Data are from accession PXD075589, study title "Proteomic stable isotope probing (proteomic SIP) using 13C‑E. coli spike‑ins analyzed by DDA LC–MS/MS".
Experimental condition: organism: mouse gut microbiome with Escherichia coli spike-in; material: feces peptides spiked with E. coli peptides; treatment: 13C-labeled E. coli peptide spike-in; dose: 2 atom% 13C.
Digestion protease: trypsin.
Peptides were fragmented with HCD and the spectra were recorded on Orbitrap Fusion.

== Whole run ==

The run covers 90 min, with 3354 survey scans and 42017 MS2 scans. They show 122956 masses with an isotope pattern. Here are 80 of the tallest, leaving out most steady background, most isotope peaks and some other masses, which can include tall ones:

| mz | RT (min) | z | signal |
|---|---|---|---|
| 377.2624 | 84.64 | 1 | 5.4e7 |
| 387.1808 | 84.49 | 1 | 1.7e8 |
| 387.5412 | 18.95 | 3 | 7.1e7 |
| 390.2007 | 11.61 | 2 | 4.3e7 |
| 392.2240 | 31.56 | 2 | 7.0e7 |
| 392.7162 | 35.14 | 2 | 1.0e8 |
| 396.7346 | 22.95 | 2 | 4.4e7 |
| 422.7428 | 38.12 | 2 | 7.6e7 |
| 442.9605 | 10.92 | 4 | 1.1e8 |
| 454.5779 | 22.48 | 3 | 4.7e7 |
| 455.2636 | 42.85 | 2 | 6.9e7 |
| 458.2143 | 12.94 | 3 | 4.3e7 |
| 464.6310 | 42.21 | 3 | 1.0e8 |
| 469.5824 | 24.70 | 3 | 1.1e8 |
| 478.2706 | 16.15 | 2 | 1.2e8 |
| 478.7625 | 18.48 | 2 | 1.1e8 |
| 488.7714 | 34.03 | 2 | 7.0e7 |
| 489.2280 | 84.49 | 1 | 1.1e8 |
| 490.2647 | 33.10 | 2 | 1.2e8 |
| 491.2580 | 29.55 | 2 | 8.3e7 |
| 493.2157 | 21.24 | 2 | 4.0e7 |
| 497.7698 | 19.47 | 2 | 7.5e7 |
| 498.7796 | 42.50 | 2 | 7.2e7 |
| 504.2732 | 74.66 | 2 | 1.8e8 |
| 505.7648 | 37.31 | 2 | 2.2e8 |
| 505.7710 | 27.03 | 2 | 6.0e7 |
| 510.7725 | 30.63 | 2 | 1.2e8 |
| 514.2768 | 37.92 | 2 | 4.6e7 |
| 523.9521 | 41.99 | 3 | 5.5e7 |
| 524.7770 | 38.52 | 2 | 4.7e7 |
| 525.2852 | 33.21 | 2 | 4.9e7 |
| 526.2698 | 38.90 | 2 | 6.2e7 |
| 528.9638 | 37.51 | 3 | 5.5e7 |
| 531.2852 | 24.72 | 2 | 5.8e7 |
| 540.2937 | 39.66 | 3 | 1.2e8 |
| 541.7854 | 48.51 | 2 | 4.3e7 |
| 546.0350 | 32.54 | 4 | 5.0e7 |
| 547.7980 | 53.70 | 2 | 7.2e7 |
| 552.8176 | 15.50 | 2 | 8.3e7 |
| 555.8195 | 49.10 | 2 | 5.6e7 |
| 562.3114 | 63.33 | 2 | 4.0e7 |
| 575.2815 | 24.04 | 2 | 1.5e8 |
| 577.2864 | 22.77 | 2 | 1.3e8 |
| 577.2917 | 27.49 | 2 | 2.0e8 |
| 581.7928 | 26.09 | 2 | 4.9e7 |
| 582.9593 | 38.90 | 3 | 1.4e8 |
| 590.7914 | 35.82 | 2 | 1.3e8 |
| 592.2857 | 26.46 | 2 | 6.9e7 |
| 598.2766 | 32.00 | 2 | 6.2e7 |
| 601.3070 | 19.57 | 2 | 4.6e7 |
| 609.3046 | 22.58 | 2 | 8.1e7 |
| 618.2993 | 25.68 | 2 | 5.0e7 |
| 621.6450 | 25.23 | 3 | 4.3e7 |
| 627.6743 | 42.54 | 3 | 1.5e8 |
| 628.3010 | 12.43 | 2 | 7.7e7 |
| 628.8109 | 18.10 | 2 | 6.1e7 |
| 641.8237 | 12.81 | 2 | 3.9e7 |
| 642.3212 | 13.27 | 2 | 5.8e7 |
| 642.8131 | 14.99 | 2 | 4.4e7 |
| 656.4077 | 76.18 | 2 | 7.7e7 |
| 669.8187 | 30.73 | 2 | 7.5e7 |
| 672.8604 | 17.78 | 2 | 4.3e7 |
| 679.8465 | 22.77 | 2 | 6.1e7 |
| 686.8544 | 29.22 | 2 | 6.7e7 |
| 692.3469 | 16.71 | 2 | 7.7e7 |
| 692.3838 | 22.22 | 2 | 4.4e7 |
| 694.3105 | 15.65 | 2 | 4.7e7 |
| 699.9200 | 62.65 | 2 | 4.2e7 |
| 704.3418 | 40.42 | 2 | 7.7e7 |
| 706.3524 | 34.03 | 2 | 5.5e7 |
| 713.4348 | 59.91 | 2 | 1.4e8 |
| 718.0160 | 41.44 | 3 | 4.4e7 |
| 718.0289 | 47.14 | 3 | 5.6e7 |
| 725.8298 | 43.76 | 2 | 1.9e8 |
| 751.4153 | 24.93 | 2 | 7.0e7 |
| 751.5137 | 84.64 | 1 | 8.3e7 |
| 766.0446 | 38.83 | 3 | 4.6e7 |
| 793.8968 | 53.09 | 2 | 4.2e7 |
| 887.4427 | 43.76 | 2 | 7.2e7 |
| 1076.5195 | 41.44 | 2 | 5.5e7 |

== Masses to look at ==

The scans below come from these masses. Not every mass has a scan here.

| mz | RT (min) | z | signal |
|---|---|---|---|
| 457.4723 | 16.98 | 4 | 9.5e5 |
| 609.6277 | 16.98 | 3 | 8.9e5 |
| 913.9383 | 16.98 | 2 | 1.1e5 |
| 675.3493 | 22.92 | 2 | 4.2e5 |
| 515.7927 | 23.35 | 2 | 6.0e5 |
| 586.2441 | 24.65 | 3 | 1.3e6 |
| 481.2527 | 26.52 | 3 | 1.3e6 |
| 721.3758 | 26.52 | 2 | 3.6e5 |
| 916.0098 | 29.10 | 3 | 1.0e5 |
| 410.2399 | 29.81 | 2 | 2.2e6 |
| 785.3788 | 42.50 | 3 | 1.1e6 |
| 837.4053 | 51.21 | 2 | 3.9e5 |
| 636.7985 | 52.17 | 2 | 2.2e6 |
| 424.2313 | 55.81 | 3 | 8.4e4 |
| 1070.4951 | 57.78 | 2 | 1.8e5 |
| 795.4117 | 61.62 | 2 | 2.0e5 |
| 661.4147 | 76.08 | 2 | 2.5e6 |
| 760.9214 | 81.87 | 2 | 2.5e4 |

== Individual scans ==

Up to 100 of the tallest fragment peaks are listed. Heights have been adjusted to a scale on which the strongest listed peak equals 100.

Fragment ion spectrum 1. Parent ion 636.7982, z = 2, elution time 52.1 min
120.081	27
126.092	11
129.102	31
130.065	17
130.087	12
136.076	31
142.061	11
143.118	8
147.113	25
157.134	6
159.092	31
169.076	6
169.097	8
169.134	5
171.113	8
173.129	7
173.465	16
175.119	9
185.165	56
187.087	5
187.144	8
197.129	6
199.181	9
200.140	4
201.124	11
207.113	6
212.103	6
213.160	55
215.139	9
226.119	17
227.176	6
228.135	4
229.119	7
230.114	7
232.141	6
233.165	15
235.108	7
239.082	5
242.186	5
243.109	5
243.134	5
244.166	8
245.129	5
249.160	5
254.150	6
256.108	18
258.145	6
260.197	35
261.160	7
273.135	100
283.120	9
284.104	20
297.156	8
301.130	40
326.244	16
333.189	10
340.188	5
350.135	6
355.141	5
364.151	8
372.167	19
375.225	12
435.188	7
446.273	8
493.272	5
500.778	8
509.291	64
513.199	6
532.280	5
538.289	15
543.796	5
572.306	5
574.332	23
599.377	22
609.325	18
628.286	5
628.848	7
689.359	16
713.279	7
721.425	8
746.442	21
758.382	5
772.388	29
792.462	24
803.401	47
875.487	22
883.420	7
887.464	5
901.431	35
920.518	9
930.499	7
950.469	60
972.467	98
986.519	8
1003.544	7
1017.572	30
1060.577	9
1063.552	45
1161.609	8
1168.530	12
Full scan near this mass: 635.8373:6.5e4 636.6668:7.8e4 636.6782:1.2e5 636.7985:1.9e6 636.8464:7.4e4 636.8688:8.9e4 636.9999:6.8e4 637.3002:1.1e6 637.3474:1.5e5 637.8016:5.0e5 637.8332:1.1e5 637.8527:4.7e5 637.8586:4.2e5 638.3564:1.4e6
What each peak is:
147.113	y1
260.197	y2
375.225	y3
538.289	y4
609.325	y5
772.388	y6
901.431	y7
972.467	y8
301.130	b2
372.167	b3
129.102	y1-18
130.087	y1-17
242.186	y2-18
883.420	y7-18
283.120	b2-18
284.104	b2-17
355.141	b3-17
273.135	a2
628.286	parent-17^2
350.135	int AYD
364.151	int AEY
435.188	int AEYA
513.199	int YAYD
136.076	Y immonium
159.092	W immonium
Suggested sequence: NWAEYAYDLK
Confidence: 99%
Other possibilities: -

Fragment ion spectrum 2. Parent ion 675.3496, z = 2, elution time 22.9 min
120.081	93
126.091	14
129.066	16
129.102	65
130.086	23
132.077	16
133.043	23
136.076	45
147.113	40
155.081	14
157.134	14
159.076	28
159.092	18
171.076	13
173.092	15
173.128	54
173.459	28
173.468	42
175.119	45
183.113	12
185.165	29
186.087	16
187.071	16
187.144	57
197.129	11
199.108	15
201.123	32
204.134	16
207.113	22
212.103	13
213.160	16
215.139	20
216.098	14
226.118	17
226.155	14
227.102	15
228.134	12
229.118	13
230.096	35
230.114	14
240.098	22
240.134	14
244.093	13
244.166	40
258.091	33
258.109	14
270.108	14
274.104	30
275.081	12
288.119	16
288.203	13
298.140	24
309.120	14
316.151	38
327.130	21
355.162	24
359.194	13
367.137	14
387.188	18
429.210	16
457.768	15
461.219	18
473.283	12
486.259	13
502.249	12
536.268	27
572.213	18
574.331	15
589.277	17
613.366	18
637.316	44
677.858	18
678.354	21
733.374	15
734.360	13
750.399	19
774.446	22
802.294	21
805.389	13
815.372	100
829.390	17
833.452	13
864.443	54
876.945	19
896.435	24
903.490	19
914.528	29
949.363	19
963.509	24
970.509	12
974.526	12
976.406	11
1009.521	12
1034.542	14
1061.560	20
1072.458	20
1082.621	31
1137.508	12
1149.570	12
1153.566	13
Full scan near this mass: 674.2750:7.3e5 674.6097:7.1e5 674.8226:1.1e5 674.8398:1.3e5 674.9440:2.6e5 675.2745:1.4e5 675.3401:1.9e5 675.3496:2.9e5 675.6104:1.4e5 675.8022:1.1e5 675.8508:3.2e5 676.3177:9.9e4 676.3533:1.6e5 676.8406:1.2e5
What each peak is:
147.113	y1
536.268	y6
637.316	y7
750.399	y8
864.443	y9
963.509	y10
1034.542	y11
1149.570	y12
201.123	b2
316.151	b3
387.188	b4
486.259	b5
129.102	y1-18
130.086	y1-17
733.374	y8-17
183.113	b2-18
298.140	b3-18
173.128	a2
359.194	a4
216.098	int TGG
274.104	int SDA
Suggested sequence: LSDAVNLTGGTSSK
Confidence: 99%
Other possibilities: -
Probably co-isolated: FQHNDC(+57.02)FPC(+57.02)PEQGC(+57.02)PK (3+, m/z 674.28): y2 244.166, y4 461.219, y5 589.277, b6 802.294, y7 815.372, b7 949.363, y9 1072.458

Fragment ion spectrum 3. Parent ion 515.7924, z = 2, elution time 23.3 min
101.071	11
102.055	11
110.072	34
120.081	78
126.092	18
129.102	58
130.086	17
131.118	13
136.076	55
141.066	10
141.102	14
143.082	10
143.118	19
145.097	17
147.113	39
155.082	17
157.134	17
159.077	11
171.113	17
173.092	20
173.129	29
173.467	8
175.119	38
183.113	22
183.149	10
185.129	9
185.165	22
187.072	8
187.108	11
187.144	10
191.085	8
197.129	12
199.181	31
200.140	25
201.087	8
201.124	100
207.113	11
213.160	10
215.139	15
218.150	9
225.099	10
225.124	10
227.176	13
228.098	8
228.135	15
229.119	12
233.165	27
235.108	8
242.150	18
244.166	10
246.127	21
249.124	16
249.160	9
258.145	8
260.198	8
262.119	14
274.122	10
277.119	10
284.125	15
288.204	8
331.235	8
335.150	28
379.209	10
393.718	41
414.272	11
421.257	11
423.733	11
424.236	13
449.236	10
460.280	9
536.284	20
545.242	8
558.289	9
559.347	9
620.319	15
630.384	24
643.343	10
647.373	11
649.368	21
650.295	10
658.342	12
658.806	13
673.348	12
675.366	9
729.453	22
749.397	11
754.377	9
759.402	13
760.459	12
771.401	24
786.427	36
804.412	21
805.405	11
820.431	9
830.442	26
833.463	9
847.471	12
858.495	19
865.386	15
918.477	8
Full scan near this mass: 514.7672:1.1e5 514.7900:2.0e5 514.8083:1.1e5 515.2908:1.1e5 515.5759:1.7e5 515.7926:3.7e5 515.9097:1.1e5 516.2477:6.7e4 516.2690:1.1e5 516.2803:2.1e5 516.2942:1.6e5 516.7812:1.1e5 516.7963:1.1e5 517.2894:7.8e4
What each peak is:
147.113	y1
260.198	y2
331.235	y3
460.280	y4
559.347	y5
630.384	y6
729.453	y7
858.495	y8
173.092	b2
129.102	y1-18
130.086	y1-17
155.082	b2-18
284.125	b3-18
145.097	a2
102.055	E immonium
Suggested sequence: ATEVAVEALK
Confidence: 90%
Other possibilities: -

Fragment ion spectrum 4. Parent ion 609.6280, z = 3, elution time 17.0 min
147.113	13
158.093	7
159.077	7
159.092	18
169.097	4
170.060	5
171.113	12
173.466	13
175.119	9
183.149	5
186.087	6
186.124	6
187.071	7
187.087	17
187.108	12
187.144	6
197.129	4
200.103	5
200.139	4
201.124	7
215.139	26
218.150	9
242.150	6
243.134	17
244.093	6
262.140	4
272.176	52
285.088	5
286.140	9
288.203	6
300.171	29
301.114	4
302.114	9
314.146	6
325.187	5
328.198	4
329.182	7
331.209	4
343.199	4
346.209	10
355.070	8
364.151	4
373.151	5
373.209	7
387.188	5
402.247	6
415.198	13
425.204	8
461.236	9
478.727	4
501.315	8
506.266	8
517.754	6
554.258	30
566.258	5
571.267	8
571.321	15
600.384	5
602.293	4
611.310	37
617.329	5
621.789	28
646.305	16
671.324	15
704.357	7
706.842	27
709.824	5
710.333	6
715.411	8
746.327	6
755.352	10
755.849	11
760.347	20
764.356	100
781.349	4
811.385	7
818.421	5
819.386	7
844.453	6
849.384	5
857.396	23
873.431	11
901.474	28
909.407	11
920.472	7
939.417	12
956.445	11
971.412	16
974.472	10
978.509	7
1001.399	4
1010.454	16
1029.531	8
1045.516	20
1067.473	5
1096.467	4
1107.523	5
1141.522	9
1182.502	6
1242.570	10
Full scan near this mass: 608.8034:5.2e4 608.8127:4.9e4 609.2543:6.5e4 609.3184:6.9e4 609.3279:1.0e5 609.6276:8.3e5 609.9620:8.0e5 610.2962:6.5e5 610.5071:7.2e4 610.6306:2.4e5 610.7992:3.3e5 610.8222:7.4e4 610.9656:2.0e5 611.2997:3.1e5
What each peak is:
147.113	y1
218.150	y2
346.209	y3
461.236	y4
704.357	y6
819.386	y7
956.445	y8
478.727	y8^2
1141.522	y10
571.267	y10^2
1242.570	y11
621.789	y11^2
671.324	y12^2
706.842	y13^2
764.356	y14^2
857.396	y15^2
300.171	b2
415.198	b3
200.139	y2-18
201.124	y2-17
328.198	y3-18
329.182	y3-17
939.417	y8-17
1067.473	y9-17
755.352	y14-18^2
755.849	y14-17^2
272.176	a2
158.093	int GQ-28
159.077	int TG
171.113	int AV
186.087	int GQ
187.071	int DA
200.103	int QA
244.093	int DQ
286.140	int DAV
302.114	int WD
373.151	int WDA
387.188	int DAVT
159.092	W immonium
Suggested sequence: LWDAVTGQHDKDDQAK
Confidence: 99%
Other possibilities: -

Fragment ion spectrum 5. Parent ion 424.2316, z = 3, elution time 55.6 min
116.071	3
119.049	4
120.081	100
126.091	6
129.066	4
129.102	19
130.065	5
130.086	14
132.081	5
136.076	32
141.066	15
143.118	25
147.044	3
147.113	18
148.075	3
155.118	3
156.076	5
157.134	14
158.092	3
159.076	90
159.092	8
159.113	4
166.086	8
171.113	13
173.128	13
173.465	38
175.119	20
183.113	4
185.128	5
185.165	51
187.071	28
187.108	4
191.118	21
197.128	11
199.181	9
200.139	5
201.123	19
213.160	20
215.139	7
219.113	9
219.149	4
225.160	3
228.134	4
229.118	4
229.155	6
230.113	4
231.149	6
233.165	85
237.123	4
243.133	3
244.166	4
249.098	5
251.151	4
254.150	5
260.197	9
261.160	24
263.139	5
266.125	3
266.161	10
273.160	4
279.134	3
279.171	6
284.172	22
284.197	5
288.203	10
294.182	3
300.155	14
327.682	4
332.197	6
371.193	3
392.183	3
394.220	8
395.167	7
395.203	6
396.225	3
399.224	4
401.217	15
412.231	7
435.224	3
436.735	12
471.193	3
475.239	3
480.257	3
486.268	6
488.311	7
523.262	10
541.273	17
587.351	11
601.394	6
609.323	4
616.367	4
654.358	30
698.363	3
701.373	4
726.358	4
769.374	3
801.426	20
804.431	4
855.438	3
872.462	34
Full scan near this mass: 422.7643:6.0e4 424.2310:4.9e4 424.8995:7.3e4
What each peak is:
147.113	y1
284.172	y2
412.231	y3
541.273	y4
654.358	y5
327.682	y5^2
801.426	y6
401.217	y6^2
872.462	y7
436.735	y7^2
486.268	y8^2
187.071	b2
300.155	b3
399.224	b4
129.102	y1-18
130.086	y1-17
266.161	y2-18
394.220	y3-18
395.203	y3-17
523.262	y4-18
855.438	y7-17
159.076	a2
284.197	int ALV
332.197	int AFL
371.193	int LEQ
395.167	int EQH
120.081	F immonium
Suggested sequence: DALVAFLEQHK
Confidence: 99%
Other possibilities: -

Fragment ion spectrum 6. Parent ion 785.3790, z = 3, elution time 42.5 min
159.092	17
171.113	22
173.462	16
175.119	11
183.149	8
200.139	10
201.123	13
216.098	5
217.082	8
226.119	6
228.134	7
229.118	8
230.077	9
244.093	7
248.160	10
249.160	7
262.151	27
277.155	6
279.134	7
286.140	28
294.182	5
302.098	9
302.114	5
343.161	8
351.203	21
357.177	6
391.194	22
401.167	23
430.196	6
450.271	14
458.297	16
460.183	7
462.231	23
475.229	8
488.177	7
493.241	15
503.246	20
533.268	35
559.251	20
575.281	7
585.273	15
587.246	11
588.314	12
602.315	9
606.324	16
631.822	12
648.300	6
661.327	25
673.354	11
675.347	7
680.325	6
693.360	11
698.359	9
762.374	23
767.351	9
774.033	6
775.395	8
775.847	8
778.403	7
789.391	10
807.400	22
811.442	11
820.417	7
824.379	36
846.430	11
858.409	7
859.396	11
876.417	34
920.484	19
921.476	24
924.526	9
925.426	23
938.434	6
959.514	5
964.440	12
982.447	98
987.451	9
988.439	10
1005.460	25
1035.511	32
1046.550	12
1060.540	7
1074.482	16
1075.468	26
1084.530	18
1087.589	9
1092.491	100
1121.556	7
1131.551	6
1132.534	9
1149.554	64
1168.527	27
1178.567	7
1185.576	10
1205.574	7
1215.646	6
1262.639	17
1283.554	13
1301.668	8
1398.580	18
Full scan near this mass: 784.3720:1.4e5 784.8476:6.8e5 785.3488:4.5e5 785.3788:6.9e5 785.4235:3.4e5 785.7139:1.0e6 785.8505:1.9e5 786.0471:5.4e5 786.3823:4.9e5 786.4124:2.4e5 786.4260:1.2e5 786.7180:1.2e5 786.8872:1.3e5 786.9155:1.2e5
What each peak is: nothing assigned
Suggested sequence: unidentified

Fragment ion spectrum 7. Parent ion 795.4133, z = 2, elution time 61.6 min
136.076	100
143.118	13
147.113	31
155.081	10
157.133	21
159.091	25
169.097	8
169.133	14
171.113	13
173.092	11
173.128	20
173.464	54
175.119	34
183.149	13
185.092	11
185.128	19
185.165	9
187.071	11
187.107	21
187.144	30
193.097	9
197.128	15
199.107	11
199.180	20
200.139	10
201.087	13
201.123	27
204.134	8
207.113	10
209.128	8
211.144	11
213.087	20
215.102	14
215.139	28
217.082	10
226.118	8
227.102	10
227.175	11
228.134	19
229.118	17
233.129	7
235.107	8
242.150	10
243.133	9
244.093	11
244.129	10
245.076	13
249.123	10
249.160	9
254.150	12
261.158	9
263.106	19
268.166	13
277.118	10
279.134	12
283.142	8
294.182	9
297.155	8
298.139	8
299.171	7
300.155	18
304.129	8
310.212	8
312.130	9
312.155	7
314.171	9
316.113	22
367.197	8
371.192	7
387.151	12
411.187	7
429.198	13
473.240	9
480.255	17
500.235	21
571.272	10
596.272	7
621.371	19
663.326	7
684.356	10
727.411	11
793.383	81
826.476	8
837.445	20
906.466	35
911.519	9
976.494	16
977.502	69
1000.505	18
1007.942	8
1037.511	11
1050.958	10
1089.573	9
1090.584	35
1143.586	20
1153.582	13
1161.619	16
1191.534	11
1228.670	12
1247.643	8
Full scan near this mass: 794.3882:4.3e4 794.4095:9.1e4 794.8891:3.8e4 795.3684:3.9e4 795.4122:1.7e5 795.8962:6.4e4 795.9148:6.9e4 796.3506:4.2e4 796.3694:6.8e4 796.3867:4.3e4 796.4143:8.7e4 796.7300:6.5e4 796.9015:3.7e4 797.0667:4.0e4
What each peak is:
175.119	y1
480.255	y4
793.383	y7
906.466	y8
977.502	y9
1090.584	y10
1161.619	y11
185.128	b2
300.155	b3
429.198	b4
500.235	b5
684.356	b7
411.187	b4-18
157.133	a2
314.171	int EAI
316.113	int DEA
Suggested sequence: ALDEAIALPTDFSAR
Confidence: 99%
Other possibilities: -

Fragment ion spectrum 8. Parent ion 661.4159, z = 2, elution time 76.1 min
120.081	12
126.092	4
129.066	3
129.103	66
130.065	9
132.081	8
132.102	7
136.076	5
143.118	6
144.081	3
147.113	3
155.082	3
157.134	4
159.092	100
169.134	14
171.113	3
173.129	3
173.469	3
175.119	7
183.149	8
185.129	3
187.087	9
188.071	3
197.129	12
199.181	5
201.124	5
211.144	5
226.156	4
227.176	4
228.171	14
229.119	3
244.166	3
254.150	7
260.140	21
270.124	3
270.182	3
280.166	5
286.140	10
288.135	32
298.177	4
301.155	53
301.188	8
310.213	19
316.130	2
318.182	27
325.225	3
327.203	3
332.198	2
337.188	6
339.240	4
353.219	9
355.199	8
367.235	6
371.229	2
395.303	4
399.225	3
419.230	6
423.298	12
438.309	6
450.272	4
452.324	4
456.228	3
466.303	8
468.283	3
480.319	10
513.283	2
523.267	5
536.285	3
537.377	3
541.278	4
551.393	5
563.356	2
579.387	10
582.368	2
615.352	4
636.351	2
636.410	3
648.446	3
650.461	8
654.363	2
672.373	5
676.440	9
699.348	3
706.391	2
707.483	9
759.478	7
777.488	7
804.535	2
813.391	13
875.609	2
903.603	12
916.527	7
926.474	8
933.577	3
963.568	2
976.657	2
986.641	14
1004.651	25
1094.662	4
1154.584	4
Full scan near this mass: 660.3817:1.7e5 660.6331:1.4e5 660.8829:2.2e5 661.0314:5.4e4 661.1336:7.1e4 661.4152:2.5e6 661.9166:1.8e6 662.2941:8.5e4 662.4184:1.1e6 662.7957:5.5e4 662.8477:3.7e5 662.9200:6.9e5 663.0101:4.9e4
What each peak is:
132.102	y1
318.182	y2
419.230	y3
615.352	y5
672.373	y6
1094.662	y10
228.171	b2
325.225	b3
537.377	b5
650.461	b6
707.483	b7
804.535	b8
903.603	b9
1004.651	b10
654.363	y6-18
211.144	b2-17
986.641	b10-18
875.609	a9
976.657	a10
254.150	int GPV
280.166	int PVT-18
298.177	int PVT
310.213	int PVL
355.199	int GPVT
367.235	int LGPV
423.298	int PVLL
438.309	int KPVL
480.319	int PVLLG
159.092	W immonium
Suggested sequence: VKPVLLGPVTWL
Confidence: 98%
Other possibilities: -

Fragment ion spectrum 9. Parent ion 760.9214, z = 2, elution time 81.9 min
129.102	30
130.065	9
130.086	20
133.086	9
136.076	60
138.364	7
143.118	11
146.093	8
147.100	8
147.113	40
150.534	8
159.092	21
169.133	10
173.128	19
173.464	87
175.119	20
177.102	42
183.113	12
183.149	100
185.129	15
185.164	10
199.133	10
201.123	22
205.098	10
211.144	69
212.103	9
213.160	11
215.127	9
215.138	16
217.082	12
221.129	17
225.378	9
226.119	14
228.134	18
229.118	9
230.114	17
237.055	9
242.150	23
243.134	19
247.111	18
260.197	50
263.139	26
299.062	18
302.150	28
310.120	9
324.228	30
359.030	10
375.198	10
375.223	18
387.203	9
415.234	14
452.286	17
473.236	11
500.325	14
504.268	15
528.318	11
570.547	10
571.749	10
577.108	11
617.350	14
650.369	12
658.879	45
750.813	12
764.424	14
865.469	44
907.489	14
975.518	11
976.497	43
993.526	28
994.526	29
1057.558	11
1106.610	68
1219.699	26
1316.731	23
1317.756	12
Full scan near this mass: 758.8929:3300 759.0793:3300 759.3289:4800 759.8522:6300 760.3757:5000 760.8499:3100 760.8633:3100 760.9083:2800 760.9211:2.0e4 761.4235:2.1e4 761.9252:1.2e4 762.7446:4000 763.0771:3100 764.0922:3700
What each peak is:
147.113	y1
260.197	y2
375.223	y3
504.268	y4
617.350	y5
764.424	y6
865.469	y7
993.526	y8
1106.610	y9
1219.699	y10
658.879	y11^2
205.098	b2
302.150	b3
415.234	b4
528.318	b5
129.102	y1-18
130.086	y1-17
975.518	y8-18
976.497	y8-17
650.369	y11-17^2
177.102	a2
500.325	a5
324.228	int PLL
452.286	int PLLQ
994.526	y8 M+1
Suggested sequence: GFPLLQTFLEDIK
Confidence: 99%
Other possibilities: -

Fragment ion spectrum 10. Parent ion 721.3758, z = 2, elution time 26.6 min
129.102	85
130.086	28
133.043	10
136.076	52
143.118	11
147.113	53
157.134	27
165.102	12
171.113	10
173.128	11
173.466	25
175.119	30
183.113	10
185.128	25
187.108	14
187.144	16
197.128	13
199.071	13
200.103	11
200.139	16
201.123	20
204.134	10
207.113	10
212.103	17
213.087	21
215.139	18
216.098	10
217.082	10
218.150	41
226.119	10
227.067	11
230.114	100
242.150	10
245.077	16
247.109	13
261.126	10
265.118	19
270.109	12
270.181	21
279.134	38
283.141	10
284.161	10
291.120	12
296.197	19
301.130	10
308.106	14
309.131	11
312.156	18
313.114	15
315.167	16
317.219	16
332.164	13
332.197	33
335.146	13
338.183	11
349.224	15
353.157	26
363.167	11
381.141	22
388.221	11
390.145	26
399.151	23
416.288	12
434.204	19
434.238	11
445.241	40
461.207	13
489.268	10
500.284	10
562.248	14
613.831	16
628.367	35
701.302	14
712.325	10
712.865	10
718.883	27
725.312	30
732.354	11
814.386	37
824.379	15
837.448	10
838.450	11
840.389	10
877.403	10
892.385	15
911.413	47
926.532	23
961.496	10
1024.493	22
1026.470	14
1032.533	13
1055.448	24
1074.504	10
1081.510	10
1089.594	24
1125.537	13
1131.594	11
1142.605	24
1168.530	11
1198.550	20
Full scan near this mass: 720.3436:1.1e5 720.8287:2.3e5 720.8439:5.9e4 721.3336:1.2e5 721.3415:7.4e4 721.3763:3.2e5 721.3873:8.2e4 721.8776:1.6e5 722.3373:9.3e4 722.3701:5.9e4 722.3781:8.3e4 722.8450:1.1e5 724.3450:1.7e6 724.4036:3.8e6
What each peak is:
147.113	y1
218.150	y2
317.219	y3
416.288	y4
628.367	y6
926.532	y9
1089.594	y10
613.831	y11^2
216.098	b2
353.157	b3
701.302	b6
814.386	b7
1026.470	b9
1125.537	b10
129.102	y1-18
130.086	y1-17
200.139	y2-18
201.123	y2-17
199.071	b2-17
335.146	b3-18
712.865	parent-17^2
270.181	int VVA
312.156	int PDV
136.076	Y immonium
Suggested sequence: NTHYANIPDVVAK
Confidence: 99%
Other possibilities: -

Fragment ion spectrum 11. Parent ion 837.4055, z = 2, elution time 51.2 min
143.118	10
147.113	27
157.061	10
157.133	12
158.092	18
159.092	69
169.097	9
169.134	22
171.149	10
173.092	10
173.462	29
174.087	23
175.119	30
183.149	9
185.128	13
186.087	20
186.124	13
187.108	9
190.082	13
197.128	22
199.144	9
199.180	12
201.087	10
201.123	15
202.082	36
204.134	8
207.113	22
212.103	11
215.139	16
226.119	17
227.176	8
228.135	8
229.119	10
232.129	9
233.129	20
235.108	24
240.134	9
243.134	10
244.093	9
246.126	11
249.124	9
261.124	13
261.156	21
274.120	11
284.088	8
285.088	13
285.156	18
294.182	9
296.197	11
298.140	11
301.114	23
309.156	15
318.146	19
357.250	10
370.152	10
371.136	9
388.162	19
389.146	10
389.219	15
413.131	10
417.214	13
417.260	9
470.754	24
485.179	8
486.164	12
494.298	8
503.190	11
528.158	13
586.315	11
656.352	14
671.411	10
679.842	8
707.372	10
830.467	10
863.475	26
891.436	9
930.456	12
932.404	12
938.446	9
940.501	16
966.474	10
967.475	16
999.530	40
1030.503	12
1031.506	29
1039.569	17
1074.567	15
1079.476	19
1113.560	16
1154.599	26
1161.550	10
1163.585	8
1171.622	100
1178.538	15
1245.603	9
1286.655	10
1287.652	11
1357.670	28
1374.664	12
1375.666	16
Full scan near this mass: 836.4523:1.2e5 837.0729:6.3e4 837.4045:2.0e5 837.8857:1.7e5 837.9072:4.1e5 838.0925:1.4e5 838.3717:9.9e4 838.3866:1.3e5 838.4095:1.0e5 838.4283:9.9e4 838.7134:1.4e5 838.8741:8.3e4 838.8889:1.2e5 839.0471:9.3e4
What each peak is:
232.129	y2
863.475	y8
1074.567	y10
1171.622	y11
586.315	y11^2
1286.655	y12
202.082	b2
388.162	b3
503.190	b4
1154.599	y11-17
370.152	b3-18
371.136	b3-17
485.179	b4-18
486.164	b4-17
174.087	a2
285.156	int GIN
309.156	int PPN
389.146	int SWD
656.352	int PPNPHI
159.092	W immonium
1287.652	y12 M+1
Suggested sequence: NSWDPPNPHIGINVN
Confidence: 90%
Other possibilities: -

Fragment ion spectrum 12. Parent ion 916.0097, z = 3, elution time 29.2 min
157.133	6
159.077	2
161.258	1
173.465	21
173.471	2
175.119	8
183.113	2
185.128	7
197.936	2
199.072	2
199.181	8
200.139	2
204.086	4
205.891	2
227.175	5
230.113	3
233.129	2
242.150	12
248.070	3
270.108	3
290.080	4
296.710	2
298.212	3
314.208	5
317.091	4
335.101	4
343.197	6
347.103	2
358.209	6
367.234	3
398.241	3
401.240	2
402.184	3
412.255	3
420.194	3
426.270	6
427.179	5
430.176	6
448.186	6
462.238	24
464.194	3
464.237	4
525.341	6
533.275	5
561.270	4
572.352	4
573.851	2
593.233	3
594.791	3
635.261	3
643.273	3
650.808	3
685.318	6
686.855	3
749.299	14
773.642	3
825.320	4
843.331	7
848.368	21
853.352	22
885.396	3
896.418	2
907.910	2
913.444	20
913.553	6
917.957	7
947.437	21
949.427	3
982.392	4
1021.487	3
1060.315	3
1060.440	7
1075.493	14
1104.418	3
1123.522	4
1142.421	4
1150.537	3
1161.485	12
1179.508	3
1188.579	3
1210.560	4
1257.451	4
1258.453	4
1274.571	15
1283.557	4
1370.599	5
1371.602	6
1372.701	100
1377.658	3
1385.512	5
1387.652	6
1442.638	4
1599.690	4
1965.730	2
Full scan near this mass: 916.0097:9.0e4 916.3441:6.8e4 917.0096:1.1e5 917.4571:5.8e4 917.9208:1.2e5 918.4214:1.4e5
What each peak is:
175.119	y1
464.194	y3
593.233	y4
853.352	y6
427.179	y6^2
982.392	y7
1142.421	y8
1257.451	y9
1385.512	y11
290.080	b2
347.103	b3
843.331	b8
1104.418	b10
825.320	b8-18
1258.453	y9 M+1
Suggested sequence: EC(+57.02)GPDGQVTC(+57.02)QEGADC(+57.02)EPYEEC(+57.02)R
Confidence: 90%
Other possibilities: -

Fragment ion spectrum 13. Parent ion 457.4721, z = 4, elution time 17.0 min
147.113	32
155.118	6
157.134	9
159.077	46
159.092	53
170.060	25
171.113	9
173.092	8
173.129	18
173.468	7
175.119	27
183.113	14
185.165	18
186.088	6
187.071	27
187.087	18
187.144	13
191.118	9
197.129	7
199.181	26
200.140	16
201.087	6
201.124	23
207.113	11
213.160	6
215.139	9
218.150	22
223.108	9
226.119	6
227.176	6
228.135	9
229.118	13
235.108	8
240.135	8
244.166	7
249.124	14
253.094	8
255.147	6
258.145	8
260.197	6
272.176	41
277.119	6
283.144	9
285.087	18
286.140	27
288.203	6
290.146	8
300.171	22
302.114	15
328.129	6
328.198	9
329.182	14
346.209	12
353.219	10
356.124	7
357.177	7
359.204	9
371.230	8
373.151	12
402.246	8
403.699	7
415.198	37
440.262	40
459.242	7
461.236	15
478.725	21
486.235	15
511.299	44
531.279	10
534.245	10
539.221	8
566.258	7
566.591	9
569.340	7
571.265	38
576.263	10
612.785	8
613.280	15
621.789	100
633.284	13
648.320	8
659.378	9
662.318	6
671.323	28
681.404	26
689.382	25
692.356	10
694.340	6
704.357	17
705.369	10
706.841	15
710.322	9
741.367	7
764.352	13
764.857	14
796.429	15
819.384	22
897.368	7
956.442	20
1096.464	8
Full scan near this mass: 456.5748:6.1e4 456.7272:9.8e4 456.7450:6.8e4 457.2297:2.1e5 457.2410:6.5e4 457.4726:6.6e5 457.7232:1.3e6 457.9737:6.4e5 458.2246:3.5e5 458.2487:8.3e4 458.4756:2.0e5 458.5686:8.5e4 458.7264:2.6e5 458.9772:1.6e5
Same neutral mass as scan 4, at another charge and at about the same time. Shared peaks include that scan's y7, y8, y8^2, y10^2, y11^2, y12^2, y13^2 and y14^2.
What each peak is:
147.113	y1
218.150	y2
346.209	y3
461.236	y4
576.263	y5
704.357	y6
819.384	y7
956.442	y8
478.725	y8^2
571.265	y10^2
621.789	y11^2
671.323	y12^2
706.841	y13^2
764.352	y14^2
300.171	b2
415.198	b3
486.235	b4
200.140	y2-18
201.124	y2-17
328.198	y3-18
329.182	y3-17
534.245	y9-17^2
612.785	y11-18^2
613.280	y11-17^2
662.318	y12-18^2
272.176	a2
240.135	int VTG-18
258.145	int VTG
286.140	int DAV
373.151	int WDA
159.092	W immonium
764.857	y14^2 M+1
Suggested sequence: LWDAVTGQHDKDDQAK
Confidence: 99%
Other possibilities: -

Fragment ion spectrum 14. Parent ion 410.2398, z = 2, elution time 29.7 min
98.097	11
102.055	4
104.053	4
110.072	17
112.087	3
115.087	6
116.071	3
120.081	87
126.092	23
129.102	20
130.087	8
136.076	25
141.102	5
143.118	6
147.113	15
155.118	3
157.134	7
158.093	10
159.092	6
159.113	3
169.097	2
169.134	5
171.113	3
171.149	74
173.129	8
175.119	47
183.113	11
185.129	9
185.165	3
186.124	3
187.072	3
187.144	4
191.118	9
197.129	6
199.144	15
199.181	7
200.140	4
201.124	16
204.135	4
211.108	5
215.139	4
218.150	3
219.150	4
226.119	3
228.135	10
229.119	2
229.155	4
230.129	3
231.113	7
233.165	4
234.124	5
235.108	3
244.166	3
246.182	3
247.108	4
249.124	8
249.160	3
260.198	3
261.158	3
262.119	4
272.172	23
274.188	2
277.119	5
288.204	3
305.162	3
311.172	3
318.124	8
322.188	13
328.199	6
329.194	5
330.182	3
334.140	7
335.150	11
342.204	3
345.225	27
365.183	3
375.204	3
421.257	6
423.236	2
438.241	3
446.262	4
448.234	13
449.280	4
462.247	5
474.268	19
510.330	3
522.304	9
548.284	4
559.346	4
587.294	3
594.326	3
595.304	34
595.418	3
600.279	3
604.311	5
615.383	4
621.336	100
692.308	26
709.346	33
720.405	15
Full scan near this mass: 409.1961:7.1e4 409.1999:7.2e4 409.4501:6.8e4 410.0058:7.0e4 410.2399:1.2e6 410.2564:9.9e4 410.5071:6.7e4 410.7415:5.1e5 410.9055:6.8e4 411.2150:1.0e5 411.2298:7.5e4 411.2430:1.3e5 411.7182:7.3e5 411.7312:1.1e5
What each peak is:
175.119	y1
288.204	y2
345.225	y3
474.268	y4
621.336	y5
311.172	y5^2
720.405	y6
199.144	b2
158.093	y1-17
604.311	y5-17
328.199	b3-18
171.149	a2
143.118	int GL-28
171.113	int GL
187.072	int EG
249.124	int FE-28
277.119	int FE
334.140	int FEG
102.055	E immonium
112.087	R-17 immonium
120.081	F immonium
Suggested sequence: VVFEGLR
Confidence: 95%
Other possibilities: -

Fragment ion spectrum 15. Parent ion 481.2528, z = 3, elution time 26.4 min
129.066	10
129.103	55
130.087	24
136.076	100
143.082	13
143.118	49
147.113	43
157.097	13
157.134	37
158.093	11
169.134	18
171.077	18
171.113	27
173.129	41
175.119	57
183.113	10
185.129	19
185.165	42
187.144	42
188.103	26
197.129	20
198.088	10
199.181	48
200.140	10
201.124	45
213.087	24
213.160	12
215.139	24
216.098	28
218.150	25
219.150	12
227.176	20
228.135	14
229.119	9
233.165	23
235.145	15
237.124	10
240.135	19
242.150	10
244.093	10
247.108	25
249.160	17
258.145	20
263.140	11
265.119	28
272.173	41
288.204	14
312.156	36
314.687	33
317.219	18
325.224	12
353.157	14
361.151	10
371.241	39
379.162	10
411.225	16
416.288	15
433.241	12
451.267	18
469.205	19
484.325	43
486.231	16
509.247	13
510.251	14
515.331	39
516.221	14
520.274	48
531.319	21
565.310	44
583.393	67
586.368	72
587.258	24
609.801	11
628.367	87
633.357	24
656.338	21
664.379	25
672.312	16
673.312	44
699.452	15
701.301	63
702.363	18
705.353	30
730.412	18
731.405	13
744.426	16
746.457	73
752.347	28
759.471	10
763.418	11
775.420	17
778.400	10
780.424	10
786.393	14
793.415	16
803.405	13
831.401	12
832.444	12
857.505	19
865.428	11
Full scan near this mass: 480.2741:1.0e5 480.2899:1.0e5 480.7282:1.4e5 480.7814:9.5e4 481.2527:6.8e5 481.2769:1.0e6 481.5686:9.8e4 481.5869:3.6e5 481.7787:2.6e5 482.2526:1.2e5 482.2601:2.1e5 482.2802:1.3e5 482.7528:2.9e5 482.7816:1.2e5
Same neutral mass as scan 10, in a different charge state and at about the same time. Shared peaks include scan 10's b2, b3, b6, y1, y2, y3, y4 and y6.
What each peak is:
147.113	y1
218.150	y2
317.219	y3
416.288	y4
531.319	y5
628.367	y6
314.687	y6^2
216.098	b2
353.157	b3
516.221	b4
587.258	b5
701.301	b6
129.103	y1-18
130.087	y1-17
200.140	y2-18
201.124	y2-17
198.088	b2-18
188.103	a2
312.156	int PDV
411.225	int PDVV
136.076	Y immonium
Suggested sequence: NTHYANIPDVVAK
Confidence: 99%
Other possibilities: -

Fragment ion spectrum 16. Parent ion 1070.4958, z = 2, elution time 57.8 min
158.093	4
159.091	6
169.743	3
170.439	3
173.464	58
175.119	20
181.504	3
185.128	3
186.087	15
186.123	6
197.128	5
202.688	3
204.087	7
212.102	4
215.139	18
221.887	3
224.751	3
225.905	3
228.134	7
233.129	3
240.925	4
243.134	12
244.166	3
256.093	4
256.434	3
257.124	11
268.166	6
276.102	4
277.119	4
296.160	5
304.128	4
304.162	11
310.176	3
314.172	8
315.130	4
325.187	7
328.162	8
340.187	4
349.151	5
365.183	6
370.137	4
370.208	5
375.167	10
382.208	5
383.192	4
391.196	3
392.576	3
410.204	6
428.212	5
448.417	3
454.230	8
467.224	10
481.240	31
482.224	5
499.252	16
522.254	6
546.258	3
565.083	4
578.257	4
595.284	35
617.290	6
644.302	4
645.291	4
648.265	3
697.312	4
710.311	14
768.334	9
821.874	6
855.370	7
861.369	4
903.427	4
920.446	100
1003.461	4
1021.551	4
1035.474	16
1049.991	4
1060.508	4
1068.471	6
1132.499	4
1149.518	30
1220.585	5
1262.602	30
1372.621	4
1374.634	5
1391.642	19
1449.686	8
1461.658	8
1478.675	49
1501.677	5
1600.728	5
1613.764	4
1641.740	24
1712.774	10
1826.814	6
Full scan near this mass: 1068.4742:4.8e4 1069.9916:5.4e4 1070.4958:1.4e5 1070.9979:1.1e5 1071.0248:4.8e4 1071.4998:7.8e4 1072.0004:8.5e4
What each peak is:
175.119	y1
304.162	y2
467.224	y3
595.284	y4
710.311	y5
920.446	y7
1035.474	y8
1149.518	y9
1262.602	y10
1391.642	y11
1478.675	y12
1641.740	y13
1712.774	y14
1826.814	y15
243.134	b2
314.172	b3
428.212	b4
499.252	b5
158.093	y1-17
578.257	y4-17
903.427	y7-17
1132.499	y9-17
1461.658	y12-17
296.160	b3-18
410.204	b4-18
481.240	b5-18
482.224	b5-17
644.302	b6-18
645.291	b6-17
861.369	b8-17
215.139	a2
185.128	int LA
186.087	int AN
228.134	int LN
257.124	int ANA
349.151	int NAY
370.208	int LANA
454.230	int PIDQ
617.290	int PIDQY
Suggested sequence: ELANAYSELNDPIDQYER
Confidence: 99%
Other possibilities: -

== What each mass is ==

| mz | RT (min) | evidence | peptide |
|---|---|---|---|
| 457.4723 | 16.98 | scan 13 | LWDAVTGQHDKDDQAK |
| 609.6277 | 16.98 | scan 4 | LWDAVTGQHDKDDQAK |
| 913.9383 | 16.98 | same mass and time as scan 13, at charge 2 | LWDAVTGQHDKDDQAK |
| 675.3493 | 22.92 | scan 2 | LSDAVNLTGGTSSK |
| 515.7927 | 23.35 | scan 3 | ATEVAVEALK |
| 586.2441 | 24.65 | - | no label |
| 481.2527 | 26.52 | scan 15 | NTHYANIPDVVAK |
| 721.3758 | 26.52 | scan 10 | NTHYANIPDVVAK |
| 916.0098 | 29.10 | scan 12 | EC(+57.02)GPDGQVTC(+57.02)QEGADC(+57.02)EPYEEC(+57.02)R |
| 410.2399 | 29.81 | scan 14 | VVFEGLR |
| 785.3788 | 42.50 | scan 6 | no label |
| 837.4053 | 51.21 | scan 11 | NSWDPPNPHIGINVN |
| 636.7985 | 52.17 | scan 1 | NWAEYAYDLK |
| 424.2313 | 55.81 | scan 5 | DALVAFLEQHK |
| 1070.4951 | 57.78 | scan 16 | ELANAYSELNDPIDQYER |
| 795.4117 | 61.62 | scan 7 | ALDEAIALPTDFSAR |
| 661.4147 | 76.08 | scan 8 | VKPVLLGPVTWL |
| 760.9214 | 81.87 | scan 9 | GFPLLQTFLEDIK |